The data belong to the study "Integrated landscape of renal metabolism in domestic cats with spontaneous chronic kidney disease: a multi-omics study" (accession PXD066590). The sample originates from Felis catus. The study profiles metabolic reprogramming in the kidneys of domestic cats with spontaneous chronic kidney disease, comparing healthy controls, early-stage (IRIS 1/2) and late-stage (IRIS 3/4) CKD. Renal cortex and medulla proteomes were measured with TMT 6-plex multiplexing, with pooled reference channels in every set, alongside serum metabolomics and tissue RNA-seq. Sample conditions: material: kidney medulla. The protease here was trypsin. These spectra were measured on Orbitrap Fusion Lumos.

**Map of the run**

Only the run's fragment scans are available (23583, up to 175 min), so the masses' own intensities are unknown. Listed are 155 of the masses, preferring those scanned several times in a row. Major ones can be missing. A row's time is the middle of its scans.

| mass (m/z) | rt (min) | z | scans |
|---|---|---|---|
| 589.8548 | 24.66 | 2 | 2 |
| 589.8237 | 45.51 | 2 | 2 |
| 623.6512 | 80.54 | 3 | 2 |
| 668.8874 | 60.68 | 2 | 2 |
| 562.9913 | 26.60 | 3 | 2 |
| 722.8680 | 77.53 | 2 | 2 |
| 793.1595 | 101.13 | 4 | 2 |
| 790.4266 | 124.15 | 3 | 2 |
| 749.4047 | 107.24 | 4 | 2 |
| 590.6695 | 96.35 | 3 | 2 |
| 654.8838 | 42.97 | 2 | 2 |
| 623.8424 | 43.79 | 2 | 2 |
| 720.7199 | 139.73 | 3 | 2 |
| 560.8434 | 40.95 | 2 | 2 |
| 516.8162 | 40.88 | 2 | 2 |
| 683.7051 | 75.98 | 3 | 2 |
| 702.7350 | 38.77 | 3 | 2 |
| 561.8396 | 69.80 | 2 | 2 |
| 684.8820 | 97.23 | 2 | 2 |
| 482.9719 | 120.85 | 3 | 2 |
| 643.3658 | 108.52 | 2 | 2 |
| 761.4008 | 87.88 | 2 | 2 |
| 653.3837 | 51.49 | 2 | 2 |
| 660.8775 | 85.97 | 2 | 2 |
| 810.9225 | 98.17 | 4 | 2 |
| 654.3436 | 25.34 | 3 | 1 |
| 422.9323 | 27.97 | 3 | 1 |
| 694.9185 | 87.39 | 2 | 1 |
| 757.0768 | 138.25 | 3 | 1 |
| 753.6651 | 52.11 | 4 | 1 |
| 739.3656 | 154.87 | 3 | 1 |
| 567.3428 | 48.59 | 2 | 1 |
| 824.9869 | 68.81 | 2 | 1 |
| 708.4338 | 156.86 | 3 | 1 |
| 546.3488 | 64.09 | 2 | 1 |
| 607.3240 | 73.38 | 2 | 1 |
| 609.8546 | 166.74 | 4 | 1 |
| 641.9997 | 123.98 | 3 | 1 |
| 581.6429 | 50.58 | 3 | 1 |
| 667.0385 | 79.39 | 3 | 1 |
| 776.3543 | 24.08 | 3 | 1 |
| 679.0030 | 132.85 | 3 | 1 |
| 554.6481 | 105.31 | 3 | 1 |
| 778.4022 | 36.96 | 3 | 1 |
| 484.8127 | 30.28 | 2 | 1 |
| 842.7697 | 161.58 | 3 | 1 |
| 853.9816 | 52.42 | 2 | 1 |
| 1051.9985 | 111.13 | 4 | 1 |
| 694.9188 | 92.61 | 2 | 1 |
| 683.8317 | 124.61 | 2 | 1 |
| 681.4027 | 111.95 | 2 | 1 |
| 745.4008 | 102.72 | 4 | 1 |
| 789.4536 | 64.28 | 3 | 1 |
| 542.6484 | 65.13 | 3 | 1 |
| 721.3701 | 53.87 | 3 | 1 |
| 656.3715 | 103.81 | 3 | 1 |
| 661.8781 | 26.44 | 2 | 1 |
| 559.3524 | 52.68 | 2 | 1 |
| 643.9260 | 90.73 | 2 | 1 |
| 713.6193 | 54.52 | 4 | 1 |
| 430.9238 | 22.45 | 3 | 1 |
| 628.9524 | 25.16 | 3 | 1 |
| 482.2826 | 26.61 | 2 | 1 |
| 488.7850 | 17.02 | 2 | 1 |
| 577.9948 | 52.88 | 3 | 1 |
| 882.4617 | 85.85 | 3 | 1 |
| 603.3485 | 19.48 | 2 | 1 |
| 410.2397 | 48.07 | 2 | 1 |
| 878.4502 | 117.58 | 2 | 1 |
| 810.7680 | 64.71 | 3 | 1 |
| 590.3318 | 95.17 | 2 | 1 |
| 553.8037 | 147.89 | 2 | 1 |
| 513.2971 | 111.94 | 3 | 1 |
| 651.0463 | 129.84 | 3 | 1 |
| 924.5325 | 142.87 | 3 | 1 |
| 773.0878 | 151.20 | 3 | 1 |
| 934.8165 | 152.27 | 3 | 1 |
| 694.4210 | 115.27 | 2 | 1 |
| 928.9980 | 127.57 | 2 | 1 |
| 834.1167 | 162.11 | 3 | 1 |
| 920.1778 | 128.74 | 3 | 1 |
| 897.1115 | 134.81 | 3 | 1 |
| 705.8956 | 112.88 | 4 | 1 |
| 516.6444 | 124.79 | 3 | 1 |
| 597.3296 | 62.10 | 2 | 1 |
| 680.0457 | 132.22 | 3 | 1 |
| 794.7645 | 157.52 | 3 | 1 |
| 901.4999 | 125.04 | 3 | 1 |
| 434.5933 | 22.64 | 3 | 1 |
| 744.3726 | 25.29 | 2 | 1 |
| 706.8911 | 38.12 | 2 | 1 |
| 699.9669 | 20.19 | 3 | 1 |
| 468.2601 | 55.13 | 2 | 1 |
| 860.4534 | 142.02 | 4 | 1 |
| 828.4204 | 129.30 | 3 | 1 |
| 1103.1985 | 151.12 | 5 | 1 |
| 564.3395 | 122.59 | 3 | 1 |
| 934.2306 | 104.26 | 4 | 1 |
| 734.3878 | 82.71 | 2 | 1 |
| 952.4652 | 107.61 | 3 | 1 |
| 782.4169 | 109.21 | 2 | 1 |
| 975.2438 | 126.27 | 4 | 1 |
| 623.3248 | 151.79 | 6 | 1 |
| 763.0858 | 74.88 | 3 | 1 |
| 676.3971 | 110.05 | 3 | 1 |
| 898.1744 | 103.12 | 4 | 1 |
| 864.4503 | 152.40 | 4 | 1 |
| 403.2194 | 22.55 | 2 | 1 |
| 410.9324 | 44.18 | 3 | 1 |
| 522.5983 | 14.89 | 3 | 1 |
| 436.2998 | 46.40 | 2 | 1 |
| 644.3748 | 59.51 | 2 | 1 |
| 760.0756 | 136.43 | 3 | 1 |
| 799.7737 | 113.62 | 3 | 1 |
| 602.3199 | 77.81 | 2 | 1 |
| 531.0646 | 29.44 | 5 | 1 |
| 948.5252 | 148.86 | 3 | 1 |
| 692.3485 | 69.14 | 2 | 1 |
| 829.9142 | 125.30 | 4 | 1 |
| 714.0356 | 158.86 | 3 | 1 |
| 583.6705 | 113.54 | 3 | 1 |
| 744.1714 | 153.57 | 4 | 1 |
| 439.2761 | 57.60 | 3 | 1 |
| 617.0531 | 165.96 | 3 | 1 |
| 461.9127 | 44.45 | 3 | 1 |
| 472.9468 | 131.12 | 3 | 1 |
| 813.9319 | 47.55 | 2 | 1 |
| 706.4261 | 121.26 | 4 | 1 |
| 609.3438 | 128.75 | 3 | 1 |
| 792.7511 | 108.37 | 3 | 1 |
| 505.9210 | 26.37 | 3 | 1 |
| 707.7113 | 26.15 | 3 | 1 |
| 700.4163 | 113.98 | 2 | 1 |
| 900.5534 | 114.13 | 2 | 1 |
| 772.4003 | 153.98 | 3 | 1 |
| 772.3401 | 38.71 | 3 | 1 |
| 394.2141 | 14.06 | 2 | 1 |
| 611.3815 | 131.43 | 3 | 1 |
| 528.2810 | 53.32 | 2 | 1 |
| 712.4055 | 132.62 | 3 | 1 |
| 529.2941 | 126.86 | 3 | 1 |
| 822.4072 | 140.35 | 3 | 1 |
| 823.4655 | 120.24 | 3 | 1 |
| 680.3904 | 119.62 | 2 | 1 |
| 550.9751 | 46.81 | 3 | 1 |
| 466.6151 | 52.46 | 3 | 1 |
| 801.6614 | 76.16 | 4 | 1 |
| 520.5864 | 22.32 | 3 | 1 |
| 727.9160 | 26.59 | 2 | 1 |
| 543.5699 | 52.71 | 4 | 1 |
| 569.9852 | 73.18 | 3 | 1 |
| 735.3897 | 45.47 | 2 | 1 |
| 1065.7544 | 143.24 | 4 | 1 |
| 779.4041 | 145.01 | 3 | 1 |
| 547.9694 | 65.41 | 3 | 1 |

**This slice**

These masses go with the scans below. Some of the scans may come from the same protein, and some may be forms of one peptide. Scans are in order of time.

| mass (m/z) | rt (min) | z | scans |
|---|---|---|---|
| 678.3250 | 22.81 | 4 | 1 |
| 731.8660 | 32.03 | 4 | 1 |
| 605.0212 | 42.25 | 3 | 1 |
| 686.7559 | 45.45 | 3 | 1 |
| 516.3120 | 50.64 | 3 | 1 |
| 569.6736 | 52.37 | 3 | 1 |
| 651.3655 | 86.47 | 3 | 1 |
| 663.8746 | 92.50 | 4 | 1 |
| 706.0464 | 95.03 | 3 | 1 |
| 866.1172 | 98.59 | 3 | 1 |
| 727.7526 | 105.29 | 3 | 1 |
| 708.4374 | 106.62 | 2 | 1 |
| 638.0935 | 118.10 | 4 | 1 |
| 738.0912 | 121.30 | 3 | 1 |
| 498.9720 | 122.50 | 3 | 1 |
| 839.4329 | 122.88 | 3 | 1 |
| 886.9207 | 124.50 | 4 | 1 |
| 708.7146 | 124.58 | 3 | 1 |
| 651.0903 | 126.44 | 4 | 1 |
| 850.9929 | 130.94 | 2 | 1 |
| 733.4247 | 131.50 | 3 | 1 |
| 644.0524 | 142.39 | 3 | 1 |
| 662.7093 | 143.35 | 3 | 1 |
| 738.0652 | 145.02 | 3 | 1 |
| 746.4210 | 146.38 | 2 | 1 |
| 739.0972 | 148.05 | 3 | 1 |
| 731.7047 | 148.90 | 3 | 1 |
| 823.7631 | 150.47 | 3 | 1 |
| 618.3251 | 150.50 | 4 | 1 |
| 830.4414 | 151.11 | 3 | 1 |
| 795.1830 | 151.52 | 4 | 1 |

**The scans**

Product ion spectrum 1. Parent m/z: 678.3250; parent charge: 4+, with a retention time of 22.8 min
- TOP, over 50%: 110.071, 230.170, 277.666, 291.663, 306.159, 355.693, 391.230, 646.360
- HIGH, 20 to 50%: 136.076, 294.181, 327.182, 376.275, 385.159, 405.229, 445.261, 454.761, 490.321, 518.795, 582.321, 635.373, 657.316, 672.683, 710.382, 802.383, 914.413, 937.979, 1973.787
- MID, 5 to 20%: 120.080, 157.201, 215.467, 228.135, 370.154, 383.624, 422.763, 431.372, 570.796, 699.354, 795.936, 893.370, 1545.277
Rank 1: [TMT6plex]-QSHAGVVQYSHNQMQEHVDMR (almost certain)
From: VWFA domain-containing protein (COL6A1, A0ABI8AFY4)
Fragment matches: {"immonium H": 110.071, "immonium Y": 136.076, "internal VQ": 228.135, "cleaved tag": 230.170, "b3++": 291.663, "y2": 306.159, "b4++": 327.182, "b5++": 355.693, "b6++": 405.229, "b2": 445.261, "b7++": 454.761, "b8++": 518.795, "b3": 582.321, "y5": 657.316, "b5": 710.382, "b19+++": 802.383, "y14-NH3++": 893.370, "y7": 914.413}

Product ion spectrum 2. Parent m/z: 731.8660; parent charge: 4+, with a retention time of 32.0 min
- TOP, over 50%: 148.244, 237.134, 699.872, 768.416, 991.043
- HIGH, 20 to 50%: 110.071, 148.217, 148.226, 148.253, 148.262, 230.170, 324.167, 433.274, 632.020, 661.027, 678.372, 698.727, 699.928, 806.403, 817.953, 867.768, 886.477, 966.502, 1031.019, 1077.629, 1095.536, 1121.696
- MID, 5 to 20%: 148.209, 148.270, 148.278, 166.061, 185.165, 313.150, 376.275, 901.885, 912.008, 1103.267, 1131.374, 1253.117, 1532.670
Rank 1: VHSPSGAVEEC[Carbamidomethyl]HVSELEPDK[TMT6plex]YAVR (highly likely)
From: Calponin-homology (CH) domain-containing protein (FLNB, A0ABI7YC43)
Fragment matches: {"immonium H": 110.071, "cleaved tag": 230.170, "b2": 237.134, "internal PSGA": 313.150, "b3": 324.167, "y5++": 433.274, "y11++": 768.416, "b20+++": 806.403, "y12++": 817.953, "y21+++": 867.768, "y13++": 886.477, "y14++": 966.502, "y15++": 1031.019, "y7": 1077.629, "y16++": 1095.536}

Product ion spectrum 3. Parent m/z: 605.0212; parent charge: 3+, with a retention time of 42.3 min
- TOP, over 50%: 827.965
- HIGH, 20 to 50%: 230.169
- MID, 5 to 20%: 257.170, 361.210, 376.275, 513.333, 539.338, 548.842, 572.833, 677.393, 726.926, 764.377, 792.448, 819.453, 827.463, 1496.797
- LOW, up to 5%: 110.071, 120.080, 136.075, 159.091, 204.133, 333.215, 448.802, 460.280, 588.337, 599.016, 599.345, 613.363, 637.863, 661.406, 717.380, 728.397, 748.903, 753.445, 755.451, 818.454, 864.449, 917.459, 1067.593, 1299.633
Rank 1: [TMT6plex]-MVQEAEK[TMT6plex]YK[TMT6plex] (almost certain)
From: Heat shock protein family A (Hsp70) member 8 (HSPA8, A0ABI7YYV4)
Fragment matches: {"immonium Y": 136.075, "cleaved tag": 230.169, "a1": 333.215, "b1": 361.210, "y1": 376.275, "y3++": 448.802, "b2": 460.280, "y2": 539.338, "y5++": 548.842, "b3": 588.337, "precursor-H2O+++": 599.016, "precursor-NH3+++": 599.345, "y6++": 613.363, "b7++": 637.863, "y7++": 677.393, "b4": 717.380, "y8++": 726.926, "b6": 917.459}

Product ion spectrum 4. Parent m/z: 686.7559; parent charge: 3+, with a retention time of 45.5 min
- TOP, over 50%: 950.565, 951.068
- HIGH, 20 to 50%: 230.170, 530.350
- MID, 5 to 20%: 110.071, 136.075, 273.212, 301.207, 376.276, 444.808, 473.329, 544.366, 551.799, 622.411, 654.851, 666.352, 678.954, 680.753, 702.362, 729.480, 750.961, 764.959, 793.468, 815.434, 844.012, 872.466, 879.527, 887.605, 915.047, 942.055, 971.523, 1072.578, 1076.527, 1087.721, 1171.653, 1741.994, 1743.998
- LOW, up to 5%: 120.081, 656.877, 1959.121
Rank 1: [TMT6plex]-AAGSGELGVTVK[TMT6plex]GPK[TMT6plex] (almost certain)
From: Calponin-homology (CH) domain-containing protein (FLNB, A0ABI7YC43)
Fragment matches: {"cleaved tag": 230.170, "a1": 273.212, "b1": 301.207, "y1": 376.276, "y2": 473.329, "y3": 530.350, "y6++": 544.366, "y8++": 622.411, "y9++": 678.954, "precursor-H2O+++": 680.753, "b6": 702.362, "b12++": 764.959, "b13++": 793.468, "y13++": 844.012, "b8": 872.466, "y14++": 879.527, "y4": 887.605, "b10": 1072.578, "y6": 1087.721, "b11": 1171.653}

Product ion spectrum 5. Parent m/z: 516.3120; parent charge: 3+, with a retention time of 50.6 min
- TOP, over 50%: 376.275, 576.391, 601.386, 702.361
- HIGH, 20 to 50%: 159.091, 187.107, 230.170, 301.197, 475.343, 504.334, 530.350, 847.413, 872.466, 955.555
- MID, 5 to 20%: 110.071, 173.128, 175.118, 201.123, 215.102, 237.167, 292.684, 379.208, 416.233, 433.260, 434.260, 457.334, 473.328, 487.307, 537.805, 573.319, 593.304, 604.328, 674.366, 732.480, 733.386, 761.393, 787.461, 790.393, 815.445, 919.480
Relative to scan 4, this peptide measures about 511.33 Da lighter. Shared peaks include scan 4's b6, b8 and y1. Moved by the same mass: that scan's y6 to 576.391 (y3 here).
Rank 1: [TMT6plex]-AAGSGELGVTVK[TMT6plex] (almost certain)
From: Calponin-homology (CH) domain-containing protein (FLNB, A0ABI7YC43)
Fragment matches: {"cleaved tag": 230.170, "y1": 376.275, "y2-H2O": 457.334, "y2": 475.343, "b5": 573.319, "y3": 576.391, "a6": 674.366, "b6": 702.361, "y5": 732.480, "b7": 815.445, "b8": 872.466}

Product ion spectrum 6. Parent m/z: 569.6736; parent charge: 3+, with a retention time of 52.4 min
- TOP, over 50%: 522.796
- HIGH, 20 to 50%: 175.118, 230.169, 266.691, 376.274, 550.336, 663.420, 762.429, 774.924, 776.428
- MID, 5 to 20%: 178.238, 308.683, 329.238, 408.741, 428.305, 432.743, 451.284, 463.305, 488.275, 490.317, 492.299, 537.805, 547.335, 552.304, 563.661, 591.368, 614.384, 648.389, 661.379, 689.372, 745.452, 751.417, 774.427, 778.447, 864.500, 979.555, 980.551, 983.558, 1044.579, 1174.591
Rank 1: [TMT6plex]-RTEISIDISSK[TMT6plex] (almost certain)
From: Septin-type G domain-containing protein (SEPTIN9, A0ABI8A1R4)
Fragment matches: {"cleaved tag": 230.169, "b3++": 308.683, "y1": 376.274, "b5++": 408.741, "y2": 463.305, "b7++": 522.796, "y3": 550.336, "precursor-H2O+++": 563.661, "y4": 663.420, "y5": 778.447, "b7": 1044.579}

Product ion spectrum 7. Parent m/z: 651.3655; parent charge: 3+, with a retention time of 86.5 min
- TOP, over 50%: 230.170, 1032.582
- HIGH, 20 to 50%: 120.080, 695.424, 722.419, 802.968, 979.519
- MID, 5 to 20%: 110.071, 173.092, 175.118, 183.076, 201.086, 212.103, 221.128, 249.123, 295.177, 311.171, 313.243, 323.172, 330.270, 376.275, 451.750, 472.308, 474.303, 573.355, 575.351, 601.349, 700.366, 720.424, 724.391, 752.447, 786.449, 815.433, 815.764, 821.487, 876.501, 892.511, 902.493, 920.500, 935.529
Rank 1: EAFTNK[TMT6plex]PNVFTVVTR (almost certain)
From: Calponin-homology (CH) domain-containing protein (FLNB, A0ABI7YC43)
Fragment matches: {"immonium F": 120.080, "a2": 173.092, "y1": 175.118, "b2-H2O": 183.076, "b2": 201.086, "internal PN": 212.103, "internal FT-CO": 221.128, "cleaved tag": 230.170, "internal FT": 249.123, "internal PNV": 311.171, "b6-H2O++": 451.750, "internal NK[TMT6plex]": 472.308, "y4": 474.303, "internal TNK[TMT6plex]": 573.355, "y5": 575.351, "y10++": 695.424, "internal FTNK[TMT6plex]": 720.424, "y6": 722.419, "y11++": 752.447, "y12++": 802.968, "y7": 821.487, "y13++": 876.501, "a6": 892.511, "b6-H2O": 902.493, "b6": 920.500, "y8": 935.529, "y9": 1032.582}

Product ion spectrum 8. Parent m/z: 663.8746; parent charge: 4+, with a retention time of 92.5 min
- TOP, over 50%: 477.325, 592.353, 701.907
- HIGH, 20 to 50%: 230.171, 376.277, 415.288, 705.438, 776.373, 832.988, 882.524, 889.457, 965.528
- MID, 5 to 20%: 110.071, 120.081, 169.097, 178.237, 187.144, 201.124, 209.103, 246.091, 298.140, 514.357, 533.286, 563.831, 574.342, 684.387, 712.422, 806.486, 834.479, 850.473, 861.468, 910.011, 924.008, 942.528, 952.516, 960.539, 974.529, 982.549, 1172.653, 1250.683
Rank 1: AHGPGLEGGLVGK[TMT6plex]PAEFTIDTK[TMT6plex] (almost certain)
From: Calponin-homology (CH) domain-containing protein (FLNB, A0ABI7YC43)
Fragment matches: {"immonium H": 110.071, "immonium F": 120.081, "internal PA": 169.097, "b2": 209.103, "cleaved tag": 230.171, "internal PAE": 298.140, "y1": 376.277, "internal GK[TMT6plex]": 415.288, "y2": 477.325, "internal VGK[TMT6plex]": 514.357, "b6": 533.286, "y3-H2O": 574.342, "y3": 592.353, "b13++": 701.907, "y4": 705.438, "b9": 776.373, "y5": 806.486, "y11++": 832.988, "b16++": 850.473, "y12++": 882.524, "b10": 889.457, "b17++": 924.008, "b18-H2O++": 965.528, "b18++": 974.529, "y9": 1250.683}

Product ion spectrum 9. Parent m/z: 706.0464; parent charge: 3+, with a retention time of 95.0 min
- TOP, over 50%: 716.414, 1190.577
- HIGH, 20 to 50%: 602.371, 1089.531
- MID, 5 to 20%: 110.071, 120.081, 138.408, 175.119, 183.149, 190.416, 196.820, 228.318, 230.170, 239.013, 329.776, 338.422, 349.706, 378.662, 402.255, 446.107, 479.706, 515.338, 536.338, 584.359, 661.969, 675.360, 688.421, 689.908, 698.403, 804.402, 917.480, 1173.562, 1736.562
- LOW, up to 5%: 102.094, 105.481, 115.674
Rank 1: [TMT6plex]-ATISNPITGDLETVHYR (almost certain)
From: Prolyl 4-hydroxylase subunit alpha-1 (P4HA1, A0ABI7YME2)
Fragment matches: {"immonium H": 110.071, "y1": 175.119, "cleaved tag": 230.170, "b2": 402.255, "b3": 515.338, "b4-H2O": 584.359, "b4": 602.371, "y5": 675.360, "a5": 688.421, "b5-H2O": 698.403, "b5": 716.414, "y6": 804.402, "y7": 917.480, "y9": 1089.531, "y10-NH3": 1173.562, "y10": 1190.577}

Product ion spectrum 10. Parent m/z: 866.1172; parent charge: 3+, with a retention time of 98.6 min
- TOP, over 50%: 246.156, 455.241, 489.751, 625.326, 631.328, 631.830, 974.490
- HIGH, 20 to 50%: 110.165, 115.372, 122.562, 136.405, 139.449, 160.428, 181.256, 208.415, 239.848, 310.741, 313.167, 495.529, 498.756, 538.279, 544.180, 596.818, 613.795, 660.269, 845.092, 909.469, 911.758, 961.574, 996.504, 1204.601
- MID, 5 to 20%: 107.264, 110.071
Rank 1: [TMT6plex]-NGSHVANSPVSIMVVQSEIGDAR (highly likely)
From: Calponin-homology (CH) domain-containing protein (FLNB, A0ABI7YC43)
Fragment matches: {"immonium H": 110.071, "y2": 246.156, "b4++": 313.167, "b7++": 455.241, "b8-H2O++": 489.751, "b8++": 498.756, "b9-H2O++": 538.279, "b10++": 596.818, "b4": 625.326, "b11-H2O++": 631.328, "b11-H2O++ M+1": 631.830, "b7": 909.469, "y9": 974.490, "b8": 996.504, "y11": 1204.601}

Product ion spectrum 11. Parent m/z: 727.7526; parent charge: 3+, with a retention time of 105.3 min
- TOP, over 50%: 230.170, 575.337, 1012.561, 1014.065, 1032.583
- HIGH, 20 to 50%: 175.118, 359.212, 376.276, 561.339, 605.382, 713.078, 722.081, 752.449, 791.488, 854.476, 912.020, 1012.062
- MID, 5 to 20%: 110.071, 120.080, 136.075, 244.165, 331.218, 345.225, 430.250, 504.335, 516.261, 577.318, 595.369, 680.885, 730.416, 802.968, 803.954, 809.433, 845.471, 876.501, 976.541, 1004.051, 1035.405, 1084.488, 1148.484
Compared with scan 7, this peptide measures about 229.16 Da heavier. The peaks in common include that scan's y1, y9, y11++, y12++ and y13++. Moved by the same mass: that scan's b2 to 430.250.
Rank 1: [TMT6plex]-EAFTNK[TMT6plex]PNVFTVVTR (almost certain)
From: Calponin-homology (CH) domain-containing protein (FLNB, A0ABI7YC43)
Fragment matches: {"immonium F": 120.080, "y1": 175.118, "cleaved tag": 230.170, "a1": 331.218, "b1": 359.212, "b2": 430.250, "b6++": 575.337, "b3": 577.318, "b8++": 680.885, "precursor-NH3+++": 722.081, "b9++": 730.416, "y11++": 752.449, "y12++": 802.968, "b10++": 803.954, "b11-H2O++": 845.471, "b11++": 854.476, "y13++": 876.501, "y14++": 912.020, "y9": 1032.583}

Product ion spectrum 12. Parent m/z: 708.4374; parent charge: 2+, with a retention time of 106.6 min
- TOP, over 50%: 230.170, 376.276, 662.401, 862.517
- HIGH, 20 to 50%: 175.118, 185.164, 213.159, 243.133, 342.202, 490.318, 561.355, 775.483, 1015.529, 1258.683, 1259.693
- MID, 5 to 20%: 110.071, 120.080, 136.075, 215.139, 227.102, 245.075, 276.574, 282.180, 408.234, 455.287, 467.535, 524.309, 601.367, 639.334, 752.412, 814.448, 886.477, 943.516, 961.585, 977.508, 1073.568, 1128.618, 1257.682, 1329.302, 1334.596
Rank 1: VLELVSITANK[TMT6plex] (almost certain)
From: Serine hydroxymethyltransferase (SHMT2, A0ABI7YGU1)
Fragment matches: {"a2": 185.164, "b2": 213.159, "internal IT": 215.139, "cleaved tag": 230.170, "internal LE": 243.133, "b3": 342.202, "y1": 376.276, "b4": 455.287, "y2": 490.318, "y3": 561.355, "y4": 662.401, "y5": 775.483, "y6": 862.517, "y7": 961.585}

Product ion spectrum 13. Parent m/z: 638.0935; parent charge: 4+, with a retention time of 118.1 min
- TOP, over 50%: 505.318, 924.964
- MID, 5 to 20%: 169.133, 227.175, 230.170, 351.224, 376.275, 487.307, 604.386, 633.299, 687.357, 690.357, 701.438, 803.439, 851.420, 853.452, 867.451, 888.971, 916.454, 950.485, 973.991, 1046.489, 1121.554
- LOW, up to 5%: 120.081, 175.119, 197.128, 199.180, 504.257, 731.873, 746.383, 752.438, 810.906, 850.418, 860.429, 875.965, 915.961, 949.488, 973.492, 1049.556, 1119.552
Rank 1: ARFEELNADLFRGTLDPVEK[TMT6plex] (almost certain)
From: Heat shock protein family A (Hsp70) member 8 (HSPA8, A0ABI7YYV4)
Fragment matches: {"immonium F": 120.081, "internal PV-CO": 169.133, "internal PV": 197.128, "cleaved tag": 230.170, "y4++": 351.224, "y1": 376.275, "y2-H2O": 487.307, "b4": 504.257, "y2": 505.318, "y3": 604.386, "b5": 633.299, "y4": 701.438, "b12++": 731.873, "b6": 746.383, "y11++": 752.438, "b14++": 810.906, "b7": 860.429, "b15++": 867.451, "b16-H2O++": 915.961, "b16-NH3++": 916.454, "b16++": 924.964, "b17++": 973.492, "b17++ M+1": 973.991, "b9": 1046.489}

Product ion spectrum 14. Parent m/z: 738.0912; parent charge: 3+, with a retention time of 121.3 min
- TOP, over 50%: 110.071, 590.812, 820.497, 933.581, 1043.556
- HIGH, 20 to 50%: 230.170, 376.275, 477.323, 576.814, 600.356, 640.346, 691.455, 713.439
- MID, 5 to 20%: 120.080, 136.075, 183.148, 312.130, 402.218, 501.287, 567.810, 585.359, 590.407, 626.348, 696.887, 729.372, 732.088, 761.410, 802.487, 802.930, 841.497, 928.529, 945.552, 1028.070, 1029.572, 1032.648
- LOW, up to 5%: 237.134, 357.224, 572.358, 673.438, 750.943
Rank 1: [TMT6plex]-GDVVLQSDHVIETLTK[TMT6plex] (almost certain)
From: Myosin IC (MYO1C, A0ABI8ALD7)
Fragment matches: {"immonium H": 110.071, "cleaved tag": 230.170, "internal HV": 237.134, "y1": 376.275, "b2": 402.218, "y2": 477.323, "b3": 501.287, "a4": 572.358, "y8++": 585.359, "y3": 590.407, "b9++": 590.812, "b4": 600.356, "b10++": 640.346, "y4-H2O": 673.438, "y4": 691.455, "b11++": 696.887, "b5": 713.439, "precursor-H2O+++": 732.088, "b12++": 761.410, "y5-H2O": 802.487, "b13-H2O++": 802.930, "y5": 820.497, "b6": 841.497, "b7": 928.529, "y6": 933.581, "y7": 1032.648, "b8": 1043.556}

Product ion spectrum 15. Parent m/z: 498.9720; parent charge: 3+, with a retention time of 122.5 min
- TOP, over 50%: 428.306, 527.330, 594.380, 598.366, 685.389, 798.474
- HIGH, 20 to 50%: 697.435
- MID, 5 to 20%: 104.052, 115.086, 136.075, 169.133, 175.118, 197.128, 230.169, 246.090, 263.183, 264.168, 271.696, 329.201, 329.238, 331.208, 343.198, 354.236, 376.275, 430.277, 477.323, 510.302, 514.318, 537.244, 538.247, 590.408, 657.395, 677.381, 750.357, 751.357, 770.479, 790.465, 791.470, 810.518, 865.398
Rank 1: [TMT6plex]-VVPC[Carbamidomethyl]LVAPVVGR (almost certain)
From: Calponin-homology (CH) domain-containing protein (FLNB, A0ABI7YC43)
Fragment matches: {"internal VP-CO": 169.133, "y1": 175.118, "internal VP": 197.128, "cleaved tag": 230.169, "y5++": 264.168, "b1": 329.238, "y3": 331.208, "b2": 428.306, "y4": 430.277, "y5-NH3": 510.302, "y5": 527.330, "y6": 598.366, "a4": 657.395, "b4": 685.389, "y7": 697.435, "a5": 770.479, "b5": 798.474, "y8": 810.518}

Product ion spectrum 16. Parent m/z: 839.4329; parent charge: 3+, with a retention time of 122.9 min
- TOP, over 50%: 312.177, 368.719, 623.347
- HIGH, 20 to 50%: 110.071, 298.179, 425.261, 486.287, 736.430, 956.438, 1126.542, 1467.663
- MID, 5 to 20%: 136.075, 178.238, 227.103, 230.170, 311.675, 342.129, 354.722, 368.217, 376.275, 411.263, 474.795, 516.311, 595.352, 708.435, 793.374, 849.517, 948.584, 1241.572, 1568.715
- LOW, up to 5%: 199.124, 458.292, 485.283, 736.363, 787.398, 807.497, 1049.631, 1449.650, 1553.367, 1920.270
Rank 1: [TMT6plex]-QGAHIIVTPEDGIYGWNFNR (almost certain)
From: Pantetheinase (VNN1, A0ABI7XA64)
Fragment matches: {"immonium H": 110.071, "immonium Y": 136.075, "internal PE": 227.103, "cleaved tag": 230.170, "b4++": 312.177, "internal PED": 342.129, "b5++": 368.719, "internal IVTP": 411.263, "b6++": 425.261, "a3": 458.292, "b7++": 474.795, "b3": 486.287, "b8-H2O++": 516.311, "a4": 595.352, "b4": 623.347, "a5": 708.435, "b5": 736.430, "y6": 793.374, "b6": 849.517, "b7": 948.584, "y7": 956.438, "b8": 1049.631, "y9": 1126.542, "y10": 1241.572, "y12-H2O": 1449.650, "y12": 1467.663, "y13": 1568.715}

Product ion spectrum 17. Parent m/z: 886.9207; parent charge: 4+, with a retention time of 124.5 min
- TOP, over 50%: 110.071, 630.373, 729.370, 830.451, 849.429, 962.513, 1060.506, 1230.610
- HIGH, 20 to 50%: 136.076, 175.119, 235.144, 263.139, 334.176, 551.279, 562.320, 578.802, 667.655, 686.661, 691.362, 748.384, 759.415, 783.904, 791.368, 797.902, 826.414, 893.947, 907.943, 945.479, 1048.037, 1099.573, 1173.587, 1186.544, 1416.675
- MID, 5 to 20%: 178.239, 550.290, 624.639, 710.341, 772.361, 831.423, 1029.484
Rank 1: [TMT6plex]-GGAFEGTLHGPFGHGYGEGAGEGIDDAEWVVAR (almost certain)
From: EH domain containing 3 (EHD3, A0ABI7WSP7)
Fragment matches: {"immonium H": 110.071, "immonium Y": 136.076, "y1": 175.119, "b9++": 550.290, "b15+++": 551.279, "b4": 562.320, "b10++": 578.802, "b17+++": 624.639, "y5": 630.373, "b18+++": 667.655, "b19+++": 686.661, "b5": 691.362, "b20+++": 710.341, "b13++": 729.370, "b6": 748.384, "y6": 759.415, "b22+++": 772.361, "b23+++": 791.368, "b14++": 797.902, "b15++": 826.414, "y7": 830.451, "b7-H2O": 831.423, "b7": 849.429, "b16++": 907.943, "y8": 945.479, "b8": 962.513, "b19++": 1029.484, "y9": 1060.506, "b9": 1099.573, "y10": 1173.587, "b23++": 1186.544, "y11": 1230.610, "y13": 1416.675}

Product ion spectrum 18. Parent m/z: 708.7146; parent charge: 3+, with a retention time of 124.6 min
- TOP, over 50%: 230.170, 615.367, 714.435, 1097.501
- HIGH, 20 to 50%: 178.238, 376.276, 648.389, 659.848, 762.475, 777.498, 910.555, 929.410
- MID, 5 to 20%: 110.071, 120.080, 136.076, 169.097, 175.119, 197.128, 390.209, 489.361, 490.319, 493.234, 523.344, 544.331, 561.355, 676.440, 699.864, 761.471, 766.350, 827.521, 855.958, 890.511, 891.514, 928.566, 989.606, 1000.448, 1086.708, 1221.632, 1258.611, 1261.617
Rank 1: [TMT6plex]-VQSAVITVPAYFNDSQR (almost certain)
From: a variant or close relative of Heat shock protein family A (Hsp70) member 8 (HSPA8, A0ABI7YYV4)
Fragment matches: {"immonium F": 120.080, "immonium Y": 136.076, "internal PA": 169.097, "y1": 175.119, "internal VP": 197.128, "cleaved tag": 230.170, "y3": 390.209, "b3": 544.331, "b4": 615.367, "b5": 714.435, "y6": 766.350, "b6": 827.521, "b7-H2O": 910.555, "b7": 928.566, "y7": 929.410, "y8": 1000.448, "y9": 1097.501}

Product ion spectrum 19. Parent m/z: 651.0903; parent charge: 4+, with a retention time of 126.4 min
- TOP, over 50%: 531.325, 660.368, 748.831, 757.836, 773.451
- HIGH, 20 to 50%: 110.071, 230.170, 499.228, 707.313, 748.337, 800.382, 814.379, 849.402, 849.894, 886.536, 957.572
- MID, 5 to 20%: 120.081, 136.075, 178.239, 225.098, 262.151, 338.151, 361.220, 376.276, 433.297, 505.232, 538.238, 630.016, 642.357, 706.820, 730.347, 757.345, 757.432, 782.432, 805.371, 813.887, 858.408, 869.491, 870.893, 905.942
Rank 1: QGAAGGGGHVGLSHEDTLALLEGLVSR (highly likely)
From: SUN domain-containing protein (SUN2, A0ABI7YQ98)
Fragment matches: {"immonium H": 110.071, "internal SH": 225.098, "y2": 262.151, "b9-H2O++": 338.151, "y3": 361.220, "b7": 499.228, "y5": 531.325, "b8-H2O": 538.238, "y6-H2O": 642.357, "y6": 660.368, "b16-H2O++": 706.820, "b16-NH3++": 707.313, "b17-H2O++": 757.345, "b17-NH3++": 757.836, "y7": 773.451, "b18-H2O++": 813.887, "b18-NH3++": 814.379, "b11": 849.402, "b19-NH3++": 849.894, "b19++": 858.408, "y8": 886.536, "b20-H2O++": 905.942, "y9": 957.572}

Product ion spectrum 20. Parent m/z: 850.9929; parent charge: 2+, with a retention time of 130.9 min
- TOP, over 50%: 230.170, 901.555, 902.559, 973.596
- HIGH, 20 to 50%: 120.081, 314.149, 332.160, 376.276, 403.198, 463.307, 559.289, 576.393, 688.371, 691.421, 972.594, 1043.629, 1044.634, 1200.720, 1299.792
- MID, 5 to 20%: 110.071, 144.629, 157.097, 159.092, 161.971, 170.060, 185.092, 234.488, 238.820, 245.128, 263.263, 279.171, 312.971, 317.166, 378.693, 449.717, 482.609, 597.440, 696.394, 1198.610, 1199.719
Rank 1: SPFAVGVAAPLDLSK[TMT6plex] (almost certain)
From: Calponin-homology (CH) domain-containing protein (FLNB, A0ABI7YC43)
Fragment matches: {"immonium F": 120.081, "a2": 157.097, "b2": 185.092, "cleaved tag": 230.170, "internal PF": 245.128, "b3-H2O": 314.149, "b3": 332.160, "y1": 376.276, "b4": 403.198, "y2": 463.307, "b6": 559.289, "y3": 576.393, "y4": 691.421, "y6": 901.555, "y6 M+1": 902.559, "y7": 972.594, "y8": 1043.629, "y8 M+1": 1044.634, "y10": 1199.719}

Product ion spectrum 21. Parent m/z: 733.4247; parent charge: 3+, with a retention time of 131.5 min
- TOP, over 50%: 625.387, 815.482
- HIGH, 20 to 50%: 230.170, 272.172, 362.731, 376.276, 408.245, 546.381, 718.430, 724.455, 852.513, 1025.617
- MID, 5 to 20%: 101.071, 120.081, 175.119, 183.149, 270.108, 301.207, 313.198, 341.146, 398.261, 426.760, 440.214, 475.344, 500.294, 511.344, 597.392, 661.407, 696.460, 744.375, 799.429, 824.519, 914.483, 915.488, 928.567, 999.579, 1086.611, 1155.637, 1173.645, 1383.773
Rank 1: [TMT6plex]-APLNVQFSSPLPGDAVK[TMT6plex] (almost certain)
From: Calponin-homology (CH) domain-containing protein (FLNB, A0ABI7YC43)
Fragment matches: {"immonium Q": 101.071, "immonium F": 120.081, "cleaved tag": 230.170, "internal PGD": 270.108, "b1": 301.207, "internal PGDA": 341.146, "y1": 376.276, "b2": 398.261, "y6++": 408.245, "internal PGDAV": 440.214, "y2": 475.344, "b3": 511.344, "y3": 546.381, "a4": 597.392, "b4": 625.387, "y4": 661.407, "a5": 696.460, "y5": 718.430, "b5": 724.455, "y6": 815.482, "a6": 824.519, "b6": 852.513, "y7": 928.567, "b7": 999.579, "y8": 1025.617, "b8": 1086.611, "b9-H2O": 1155.637, "b9": 1173.645, "b11": 1383.773}

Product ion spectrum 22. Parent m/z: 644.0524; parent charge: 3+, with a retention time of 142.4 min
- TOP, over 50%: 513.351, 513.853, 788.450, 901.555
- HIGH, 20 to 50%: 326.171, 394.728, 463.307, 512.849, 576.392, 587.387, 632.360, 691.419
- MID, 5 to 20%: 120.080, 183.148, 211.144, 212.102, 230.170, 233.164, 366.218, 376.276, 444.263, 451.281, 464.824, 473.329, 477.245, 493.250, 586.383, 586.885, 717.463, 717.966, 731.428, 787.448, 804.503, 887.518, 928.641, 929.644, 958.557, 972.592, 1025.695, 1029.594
Relative to scan 20, this peptide measures about 229.16 Da heavier. Recurring here: that scan's y1, y2, y3, y4, y6 and y7. Shifted by that mass: that scan's b4 to 632.360, b6 to 788.450.
Rank 1: [TMT6plex]-SPFAVGVAAPLDLSK[TMT6plex] (almost certain)
From: Calponin-homology (CH) domain-containing protein (FLNB, A0ABI7YC43)
Fragment matches: {"immonium F": 120.080, "internal PL-CO": 183.148, "internal PL": 211.144, "cleaved tag": 230.170, "internal PLD": 326.171, "y1": 376.276, "y6++": 451.281, "y2": 463.307, "y3": 576.392, "b4": 632.360, "y4": 691.419, "b5": 731.428, "b6": 788.450, "y5": 804.503, "b7": 887.518, "y6": 901.555, "b8": 958.557, "y7": 972.592, "b9": 1029.594}

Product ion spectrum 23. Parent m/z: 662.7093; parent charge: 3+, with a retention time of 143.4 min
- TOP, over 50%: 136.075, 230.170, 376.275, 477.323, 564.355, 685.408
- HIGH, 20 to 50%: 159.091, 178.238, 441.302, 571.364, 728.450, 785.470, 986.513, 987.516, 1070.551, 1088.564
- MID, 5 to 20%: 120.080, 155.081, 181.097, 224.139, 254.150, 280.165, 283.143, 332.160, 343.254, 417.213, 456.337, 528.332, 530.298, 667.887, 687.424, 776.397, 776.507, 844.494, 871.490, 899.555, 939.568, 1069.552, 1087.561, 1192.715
Rank 1: VSYFPTVPGVYIVSTK[TMT6plex] (highly likely)
From: Calponin-homology (CH) domain-containing protein (FLNB, A0ABI7YC43)
Fragment matches: {"immonium F": 120.080, "immonium Y": 136.075, "cleaved tag": 230.170, "internal VPG": 254.150, "b3-H2O": 332.160, "y1": 376.275, "internal PGVY": 417.213, "y2": 477.323, "internal PGVYI": 530.298, "y3": 564.355, "b7-H2O": 776.397, "y5": 776.507, "y6": 939.568, "y9": 1192.715}

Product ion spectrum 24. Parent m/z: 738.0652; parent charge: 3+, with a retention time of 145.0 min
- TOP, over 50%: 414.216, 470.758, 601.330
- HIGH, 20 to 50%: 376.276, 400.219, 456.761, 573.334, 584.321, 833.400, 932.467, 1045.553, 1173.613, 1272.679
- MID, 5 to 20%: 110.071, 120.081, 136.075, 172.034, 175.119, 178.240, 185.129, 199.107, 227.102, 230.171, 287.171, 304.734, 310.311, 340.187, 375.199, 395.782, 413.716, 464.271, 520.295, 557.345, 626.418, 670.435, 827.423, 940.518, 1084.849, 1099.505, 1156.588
Rank 1: [TMT6plex]-FSHPEIVQLVSELEAER (almost certain)
From: 5'-deoxynucleotidase HDDC2 (HDDC2, A0ABI7XGZ6)
Fragment matches: {"immonium H": 110.071, "immonium F": 120.081, "y1": 175.119, "internal PE-CO": 199.107, "internal PE": 227.102, "cleaved tag": 230.171, "internal PEI": 340.187, "y3": 375.199, "b5++": 414.216, "b2": 464.271, "b6++": 470.758, "b7++": 520.295, "a3": 573.334, "b8++": 584.321, "b3": 601.330, "b5": 827.423, "y7": 833.400, "y8": 932.467, "b6": 940.518, "y9": 1045.553, "y10-NH3": 1156.588, "y10": 1173.613, "y11": 1272.679}

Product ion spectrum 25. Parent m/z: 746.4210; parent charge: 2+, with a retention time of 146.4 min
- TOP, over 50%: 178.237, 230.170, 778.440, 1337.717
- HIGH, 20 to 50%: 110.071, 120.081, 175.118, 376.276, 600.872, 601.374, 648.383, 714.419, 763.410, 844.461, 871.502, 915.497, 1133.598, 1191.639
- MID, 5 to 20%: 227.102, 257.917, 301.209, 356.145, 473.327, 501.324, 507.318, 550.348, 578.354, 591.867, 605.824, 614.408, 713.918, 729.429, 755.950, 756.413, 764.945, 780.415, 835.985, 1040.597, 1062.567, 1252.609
Rank 1: [TMT6plex]-ASLIDDAFALAR (almost certain)
From: Aminopeptidase (ENPEP, A0ABI7YXB6)
Fragment matches: {"immonium F": 120.081, "y1": 175.118, "cleaved tag": 230.170, "b1": 301.209, "a3": 473.327, "b3": 501.324, "b4": 614.408, "y6": 648.383, "b5": 729.429, "y7": 763.410, "b6": 844.461, "b7": 915.497, "b8": 1062.567, "b9": 1133.598, "y11": 1191.639}

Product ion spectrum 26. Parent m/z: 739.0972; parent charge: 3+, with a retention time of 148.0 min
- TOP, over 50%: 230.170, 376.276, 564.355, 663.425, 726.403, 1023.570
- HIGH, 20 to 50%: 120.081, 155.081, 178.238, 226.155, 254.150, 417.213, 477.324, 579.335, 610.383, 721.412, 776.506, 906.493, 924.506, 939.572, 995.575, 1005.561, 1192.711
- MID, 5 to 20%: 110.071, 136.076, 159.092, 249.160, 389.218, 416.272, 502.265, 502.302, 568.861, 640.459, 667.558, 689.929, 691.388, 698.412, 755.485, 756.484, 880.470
Compared with scan 23, the neutral mass is about 229.16 Da heavier. The peaks in common include that scan's y1, y2, y3, y5, y6 and y9.
Rank 1: [TMT6plex]-VSYFPTVPGVYIVSTK[TMT6plex] (almost certain)
From: Calponin-homology (CH) domain-containing protein (FLNB, A0ABI7YC43)
Fragment matches: {"immonium F": 120.081, "immonium Y": 136.076, "internal PG": 155.081, "cleaved tag": 230.170, "internal VPG": 254.150, "y1": 376.276, "b2": 416.272, "internal PGVY": 417.213, "y2": 477.324, "y3": 564.355, "b3": 579.335, "y4": 663.425, "a4": 698.412, "b4": 726.403, "y5": 776.506, "b6-H2O": 906.493, "b6": 924.506, "y6": 939.572, "a7": 995.575, "b7-H2O": 1005.561, "b7": 1023.570, "y9": 1192.711}

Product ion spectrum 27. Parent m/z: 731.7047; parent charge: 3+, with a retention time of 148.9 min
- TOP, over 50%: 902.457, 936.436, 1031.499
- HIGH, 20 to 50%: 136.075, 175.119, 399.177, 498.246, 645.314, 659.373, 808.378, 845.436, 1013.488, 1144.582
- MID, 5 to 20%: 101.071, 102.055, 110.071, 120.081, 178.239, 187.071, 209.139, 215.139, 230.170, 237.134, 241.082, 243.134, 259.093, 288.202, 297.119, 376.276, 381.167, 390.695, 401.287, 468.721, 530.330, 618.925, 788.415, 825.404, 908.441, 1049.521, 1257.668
Rank 1: NFHVFYQLLEGGEEELLR (almost certain)
From: Myosin IC (MYO1C, A0ABI8ALD7)
Fragment matches: {"immonium Q": 101.071, "immonium E": 102.055, "immonium H": 110.071, "immonium F": 120.081, "immonium Y": 136.075, "y1": 175.119, "internal EG": 187.071, "internal HV-CO": 209.139, "internal LE-CO": 215.139, "internal HV": 237.134, "internal EE-H2O": 241.082, "internal LE": 243.134, "internal EE": 259.093, "y2": 288.202, "b3-H2O": 381.167, "b3": 399.177, "y3": 401.287, "b7++": 468.721, "b4": 498.246, "y4": 530.330, "b5": 645.314, "y5": 659.373, "y6": 788.415, "b6": 808.378, "y7": 845.436, "y8": 902.457, "a7": 908.441, "b7": 936.436, "y9-H2O": 1013.488, "y9": 1031.499, "b8": 1049.521, "y10": 1144.582, "y11": 1257.668}

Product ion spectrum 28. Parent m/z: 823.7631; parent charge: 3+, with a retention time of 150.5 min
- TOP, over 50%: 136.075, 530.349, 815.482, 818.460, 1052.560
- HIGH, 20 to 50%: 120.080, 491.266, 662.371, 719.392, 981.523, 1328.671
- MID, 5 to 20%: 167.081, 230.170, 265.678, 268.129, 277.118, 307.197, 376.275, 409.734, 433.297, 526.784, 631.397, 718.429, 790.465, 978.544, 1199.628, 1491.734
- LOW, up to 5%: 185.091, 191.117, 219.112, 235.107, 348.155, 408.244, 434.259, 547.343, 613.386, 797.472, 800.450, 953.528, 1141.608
Rank 1: [TMT6plex]-GFLDGVYAFEYYPSTPGK[TMT6plex] (almost certain)
From: Calponin-homology (CH) domain-containing protein (FLNB, A0ABI7YC43)
Fragment matches: {"immonium F": 120.080, "immonium Y": 136.075, "internal PS-H2O": 167.081, "internal PS": 185.091, "internal AF-CO": 191.117, "internal AF": 219.112, "cleaved tag": 230.170, "internal YA": 235.107, "y3++": 265.678, "internal FE": 277.118, "y4-H2O++": 307.197, "internal AFE": 348.155, "y1": 376.275, "y6++": 408.244, "y2": 433.297, "b2": 434.259, "y3": 530.349, "b3": 547.343, "y4-H2O": 613.386, "y4": 631.397, "b4": 662.371, "y5": 718.429, "b5": 719.392, "a6": 790.465, "y6-H2O": 797.472, "b6-H2O": 800.450, "y6": 815.482, "b6": 818.460, "a7": 953.528, "y7": 978.544, "b7": 981.523, "b8": 1052.560, "y8": 1141.608, "b9": 1199.628, "b10": 1328.671, "b11": 1491.734}

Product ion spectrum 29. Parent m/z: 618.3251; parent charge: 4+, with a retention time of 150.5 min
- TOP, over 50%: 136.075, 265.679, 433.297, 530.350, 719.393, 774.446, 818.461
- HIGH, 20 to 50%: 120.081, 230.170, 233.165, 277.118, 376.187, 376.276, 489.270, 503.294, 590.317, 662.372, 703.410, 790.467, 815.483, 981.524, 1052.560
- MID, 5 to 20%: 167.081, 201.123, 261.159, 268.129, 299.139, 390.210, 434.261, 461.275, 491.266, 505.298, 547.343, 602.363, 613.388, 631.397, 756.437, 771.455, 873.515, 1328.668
Rank 1: [TMT6plex]-GFLDGVYAFEYYPSTPGK[TMT6plex] selected as M+1 (almost certain)
From: Calponin-homology (CH) domain-containing protein (FLNB, A0ABI7YC43)
Fragment matches: {"immonium F": 120.081, "immonium Y": 136.075, "cleaved tag": 230.170, "internal FL-CO": 233.165, "internal FL": 261.159, "y3++": 265.679, "internal FE": 277.118, "internal FLD": 376.187, "y1": 376.276, "y2": 433.297, "b2": 434.261, "y3": 530.350, "b3": 547.343, "y4-H2O": 613.388, "y4": 631.397, "b4": 662.372, "b5": 719.393, "a6": 790.467, "y6": 815.483, "b6": 818.461, "b7": 981.524, "b8": 1052.560, "b10": 1328.668}

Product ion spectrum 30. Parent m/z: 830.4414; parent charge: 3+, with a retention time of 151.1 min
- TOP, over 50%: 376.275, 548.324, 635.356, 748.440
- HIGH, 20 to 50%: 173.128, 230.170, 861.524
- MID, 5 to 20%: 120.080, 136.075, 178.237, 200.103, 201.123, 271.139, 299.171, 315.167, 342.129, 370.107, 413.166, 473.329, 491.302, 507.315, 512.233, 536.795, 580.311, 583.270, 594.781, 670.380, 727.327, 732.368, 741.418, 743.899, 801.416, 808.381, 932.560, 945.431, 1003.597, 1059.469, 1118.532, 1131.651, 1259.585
Rank 1: SINPDEAVAYGAAVQAAILSGDK[TMT6plex] (almost certain)
From: Heat shock protein family A (Hsp70) member 8 (HSPA8, A0ABI7YYV4)
Fragment matches: {"immonium Y": 136.075, "a2": 173.128, "internal QA": 200.103, "b2": 201.123, "cleaved tag": 230.170, "internal QAA": 271.139, "internal AVQ": 299.171, "b3": 315.167, "internal PDE": 342.129, "y1": 376.275, "internal PDEA": 413.166, "y2": 491.302, "internal PDEAV": 512.233, "y3": 548.324, "internal PDEAVA": 583.270, "y4": 635.356, "b7": 727.327, "y5": 748.440, "b8-H2O": 808.381, "y6": 861.524, "y7": 932.560, "y8": 1003.597, "y9": 1131.651, "b13": 1259.585}

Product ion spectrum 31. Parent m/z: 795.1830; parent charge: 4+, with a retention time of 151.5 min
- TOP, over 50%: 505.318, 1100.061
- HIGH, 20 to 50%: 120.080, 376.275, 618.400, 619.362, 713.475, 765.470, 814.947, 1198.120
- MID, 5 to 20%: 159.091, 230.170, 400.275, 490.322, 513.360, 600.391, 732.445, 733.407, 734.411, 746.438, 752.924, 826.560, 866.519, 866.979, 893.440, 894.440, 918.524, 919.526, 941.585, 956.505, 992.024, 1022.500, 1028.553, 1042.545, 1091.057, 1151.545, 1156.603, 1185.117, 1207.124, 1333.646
Rank 1: [TMT6plex]-GIISILDEEC[Carbamidomethyl]LRPGEATDLTFLEK[TMT6plex] (almost certain)
From: Myosin IC (MYO1C, A0ABI8ALD7)
Fragment matches: {"immonium F": 120.080, "cleaved tag": 230.170, "y1": 376.275, "b2": 400.275, "y2": 505.318, "b3": 513.360, "b4": 600.391, "y3": 618.400, "b5": 713.475, "y4": 765.470, "b12++": 814.947, "b6": 826.560, "y5": 866.519, "b7": 941.585, "b15++": 956.505, "b16++": 992.024, "b17++": 1042.545, "b18-H2O++": 1091.057, "b18++": 1100.061, "b19++": 1156.603, "b20-H2O++": 1198.120, "b20++": 1207.124}

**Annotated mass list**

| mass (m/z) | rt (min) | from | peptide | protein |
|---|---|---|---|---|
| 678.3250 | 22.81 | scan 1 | [TMT6plex]-QSHAGVVQYSHNQMQEHVDMR | COL6A1 |
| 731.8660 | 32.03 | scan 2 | VHSPSGAVEEC[Carbamidomethyl]HVSELEPDK[TMT6plex]YAVR | FLNB |
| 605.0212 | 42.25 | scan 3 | [TMT6plex]-MVQEAEK[TMT6plex]YK[TMT6plex] | HSPA8 |
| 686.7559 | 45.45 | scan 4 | [TMT6plex]-AAGSGELGVTVK[TMT6plex]GPK[TMT6plex] | FLNB |
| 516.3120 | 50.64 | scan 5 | [TMT6plex]-AAGSGELGVTVK[TMT6plex] | FLNB |
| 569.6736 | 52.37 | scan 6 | [TMT6plex]-RTEISIDISSK[TMT6plex] | SEPTIN9 |
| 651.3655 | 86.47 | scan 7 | EAFTNK[TMT6plex]PNVFTVVTR | FLNB |
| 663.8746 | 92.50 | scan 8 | AHGPGLEGGLVGK[TMT6plex]PAEFTIDTK[TMT6plex] | FLNB |
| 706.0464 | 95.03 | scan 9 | [TMT6plex]-ATISNPITGDLETVHYR | P4HA1 |
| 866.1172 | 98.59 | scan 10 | [TMT6plex]-NGSHVANSPVSIMVVQSEIGDAR | FLNB |
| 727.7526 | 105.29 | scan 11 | [TMT6plex]-EAFTNK[TMT6plex]PNVFTVVTR | FLNB |
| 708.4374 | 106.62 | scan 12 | VLELVSITANK[TMT6plex] | SHMT2 |
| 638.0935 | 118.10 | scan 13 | ARFEELNADLFRGTLDPVEK[TMT6plex] | HSPA8 |
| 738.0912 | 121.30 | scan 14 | [TMT6plex]-GDVVLQSDHVIETLTK[TMT6plex] | MYO1C |
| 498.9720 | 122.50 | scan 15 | [TMT6plex]-VVPC[Carbamidomethyl]LVAPVVGR | FLNB |
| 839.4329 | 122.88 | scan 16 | [TMT6plex]-QGAHIIVTPEDGIYGWNFNR | VNN1 |
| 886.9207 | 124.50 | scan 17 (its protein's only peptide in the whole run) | [TMT6plex]-GGAFEGTLHGPFGHGYGEGAGEGIDDAEWVVAR | EHD3 (rests on one peptide) |
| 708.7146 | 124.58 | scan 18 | [TMT6plex]-VQSAVITVPAYFNDSQR | a variant or close relative of HSPA8 |
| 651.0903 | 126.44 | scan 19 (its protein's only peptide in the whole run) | QGAAGGGGHVGLSHEDTLALLEGLVSR | SUN2 (rests on one peptide) |
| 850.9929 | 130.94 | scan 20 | SPFAVGVAAPLDLSK[TMT6plex] | FLNB |
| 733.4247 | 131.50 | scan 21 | [TMT6plex]-APLNVQFSSPLPGDAVK[TMT6plex] | FLNB |
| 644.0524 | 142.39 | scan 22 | [TMT6plex]-SPFAVGVAAPLDLSK[TMT6plex] | FLNB |
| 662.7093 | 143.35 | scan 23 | VSYFPTVPGVYIVSTK[TMT6plex] | FLNB |
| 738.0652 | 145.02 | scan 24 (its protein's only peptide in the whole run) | [TMT6plex]-FSHPEIVQLVSELEAER | HDDC2 (rests on one peptide) |
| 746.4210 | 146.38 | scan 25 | [TMT6plex]-ASLIDDAFALAR | ENPEP |
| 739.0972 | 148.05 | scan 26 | [TMT6plex]-VSYFPTVPGVYIVSTK[TMT6plex] | FLNB |
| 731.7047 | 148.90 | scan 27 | NFHVFYQLLEGGEEELLR | MYO1C |
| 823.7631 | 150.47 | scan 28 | [TMT6plex]-GFLDGVYAFEYYPSTPGK[TMT6plex] | FLNB |
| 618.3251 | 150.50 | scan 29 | [TMT6plex]-GFLDGVYAFEYYPSTPGK[TMT6plex] selected as M+1 | FLNB |
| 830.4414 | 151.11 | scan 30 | SINPDEAVAYGAAVQAAILSGDK[TMT6plex] | HSPA8 |
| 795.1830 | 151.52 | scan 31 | [TMT6plex]-GIISILDEEC[Carbamidomethyl]LRPGEATDLTFLEK[TMT6plex] | MYO1C |

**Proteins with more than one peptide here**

- Scans 2, 4, 5, 7, 8, 10, 11, 15, 20, 21, 22, 23, 26, 28 and 29: 11 peptides of Calponin-homology (CH) domain-containing protein (FLNB, A0ABI7YC43). These scans cover residues 481-495, 505-522, 878-894, 932-946, 988-999, 1045-1066, 1340-1354, 2012-2034, 2090-2105 and 2354-2377 of its 2633 residues.
- Scans 3, 13, 18 and 30: 4 peptides of Heat shock protein family A (Hsp70) member 8 (HSPA8, A0ABI7YYV4) or of its close relatives.
- Scans 14, 27 and 31: 3 peptides of Myosin IC (MYO1C, A0ABI8ALD7). These scans cover residues 217-234, 497-520 and 998-1013 of its 1071 residues.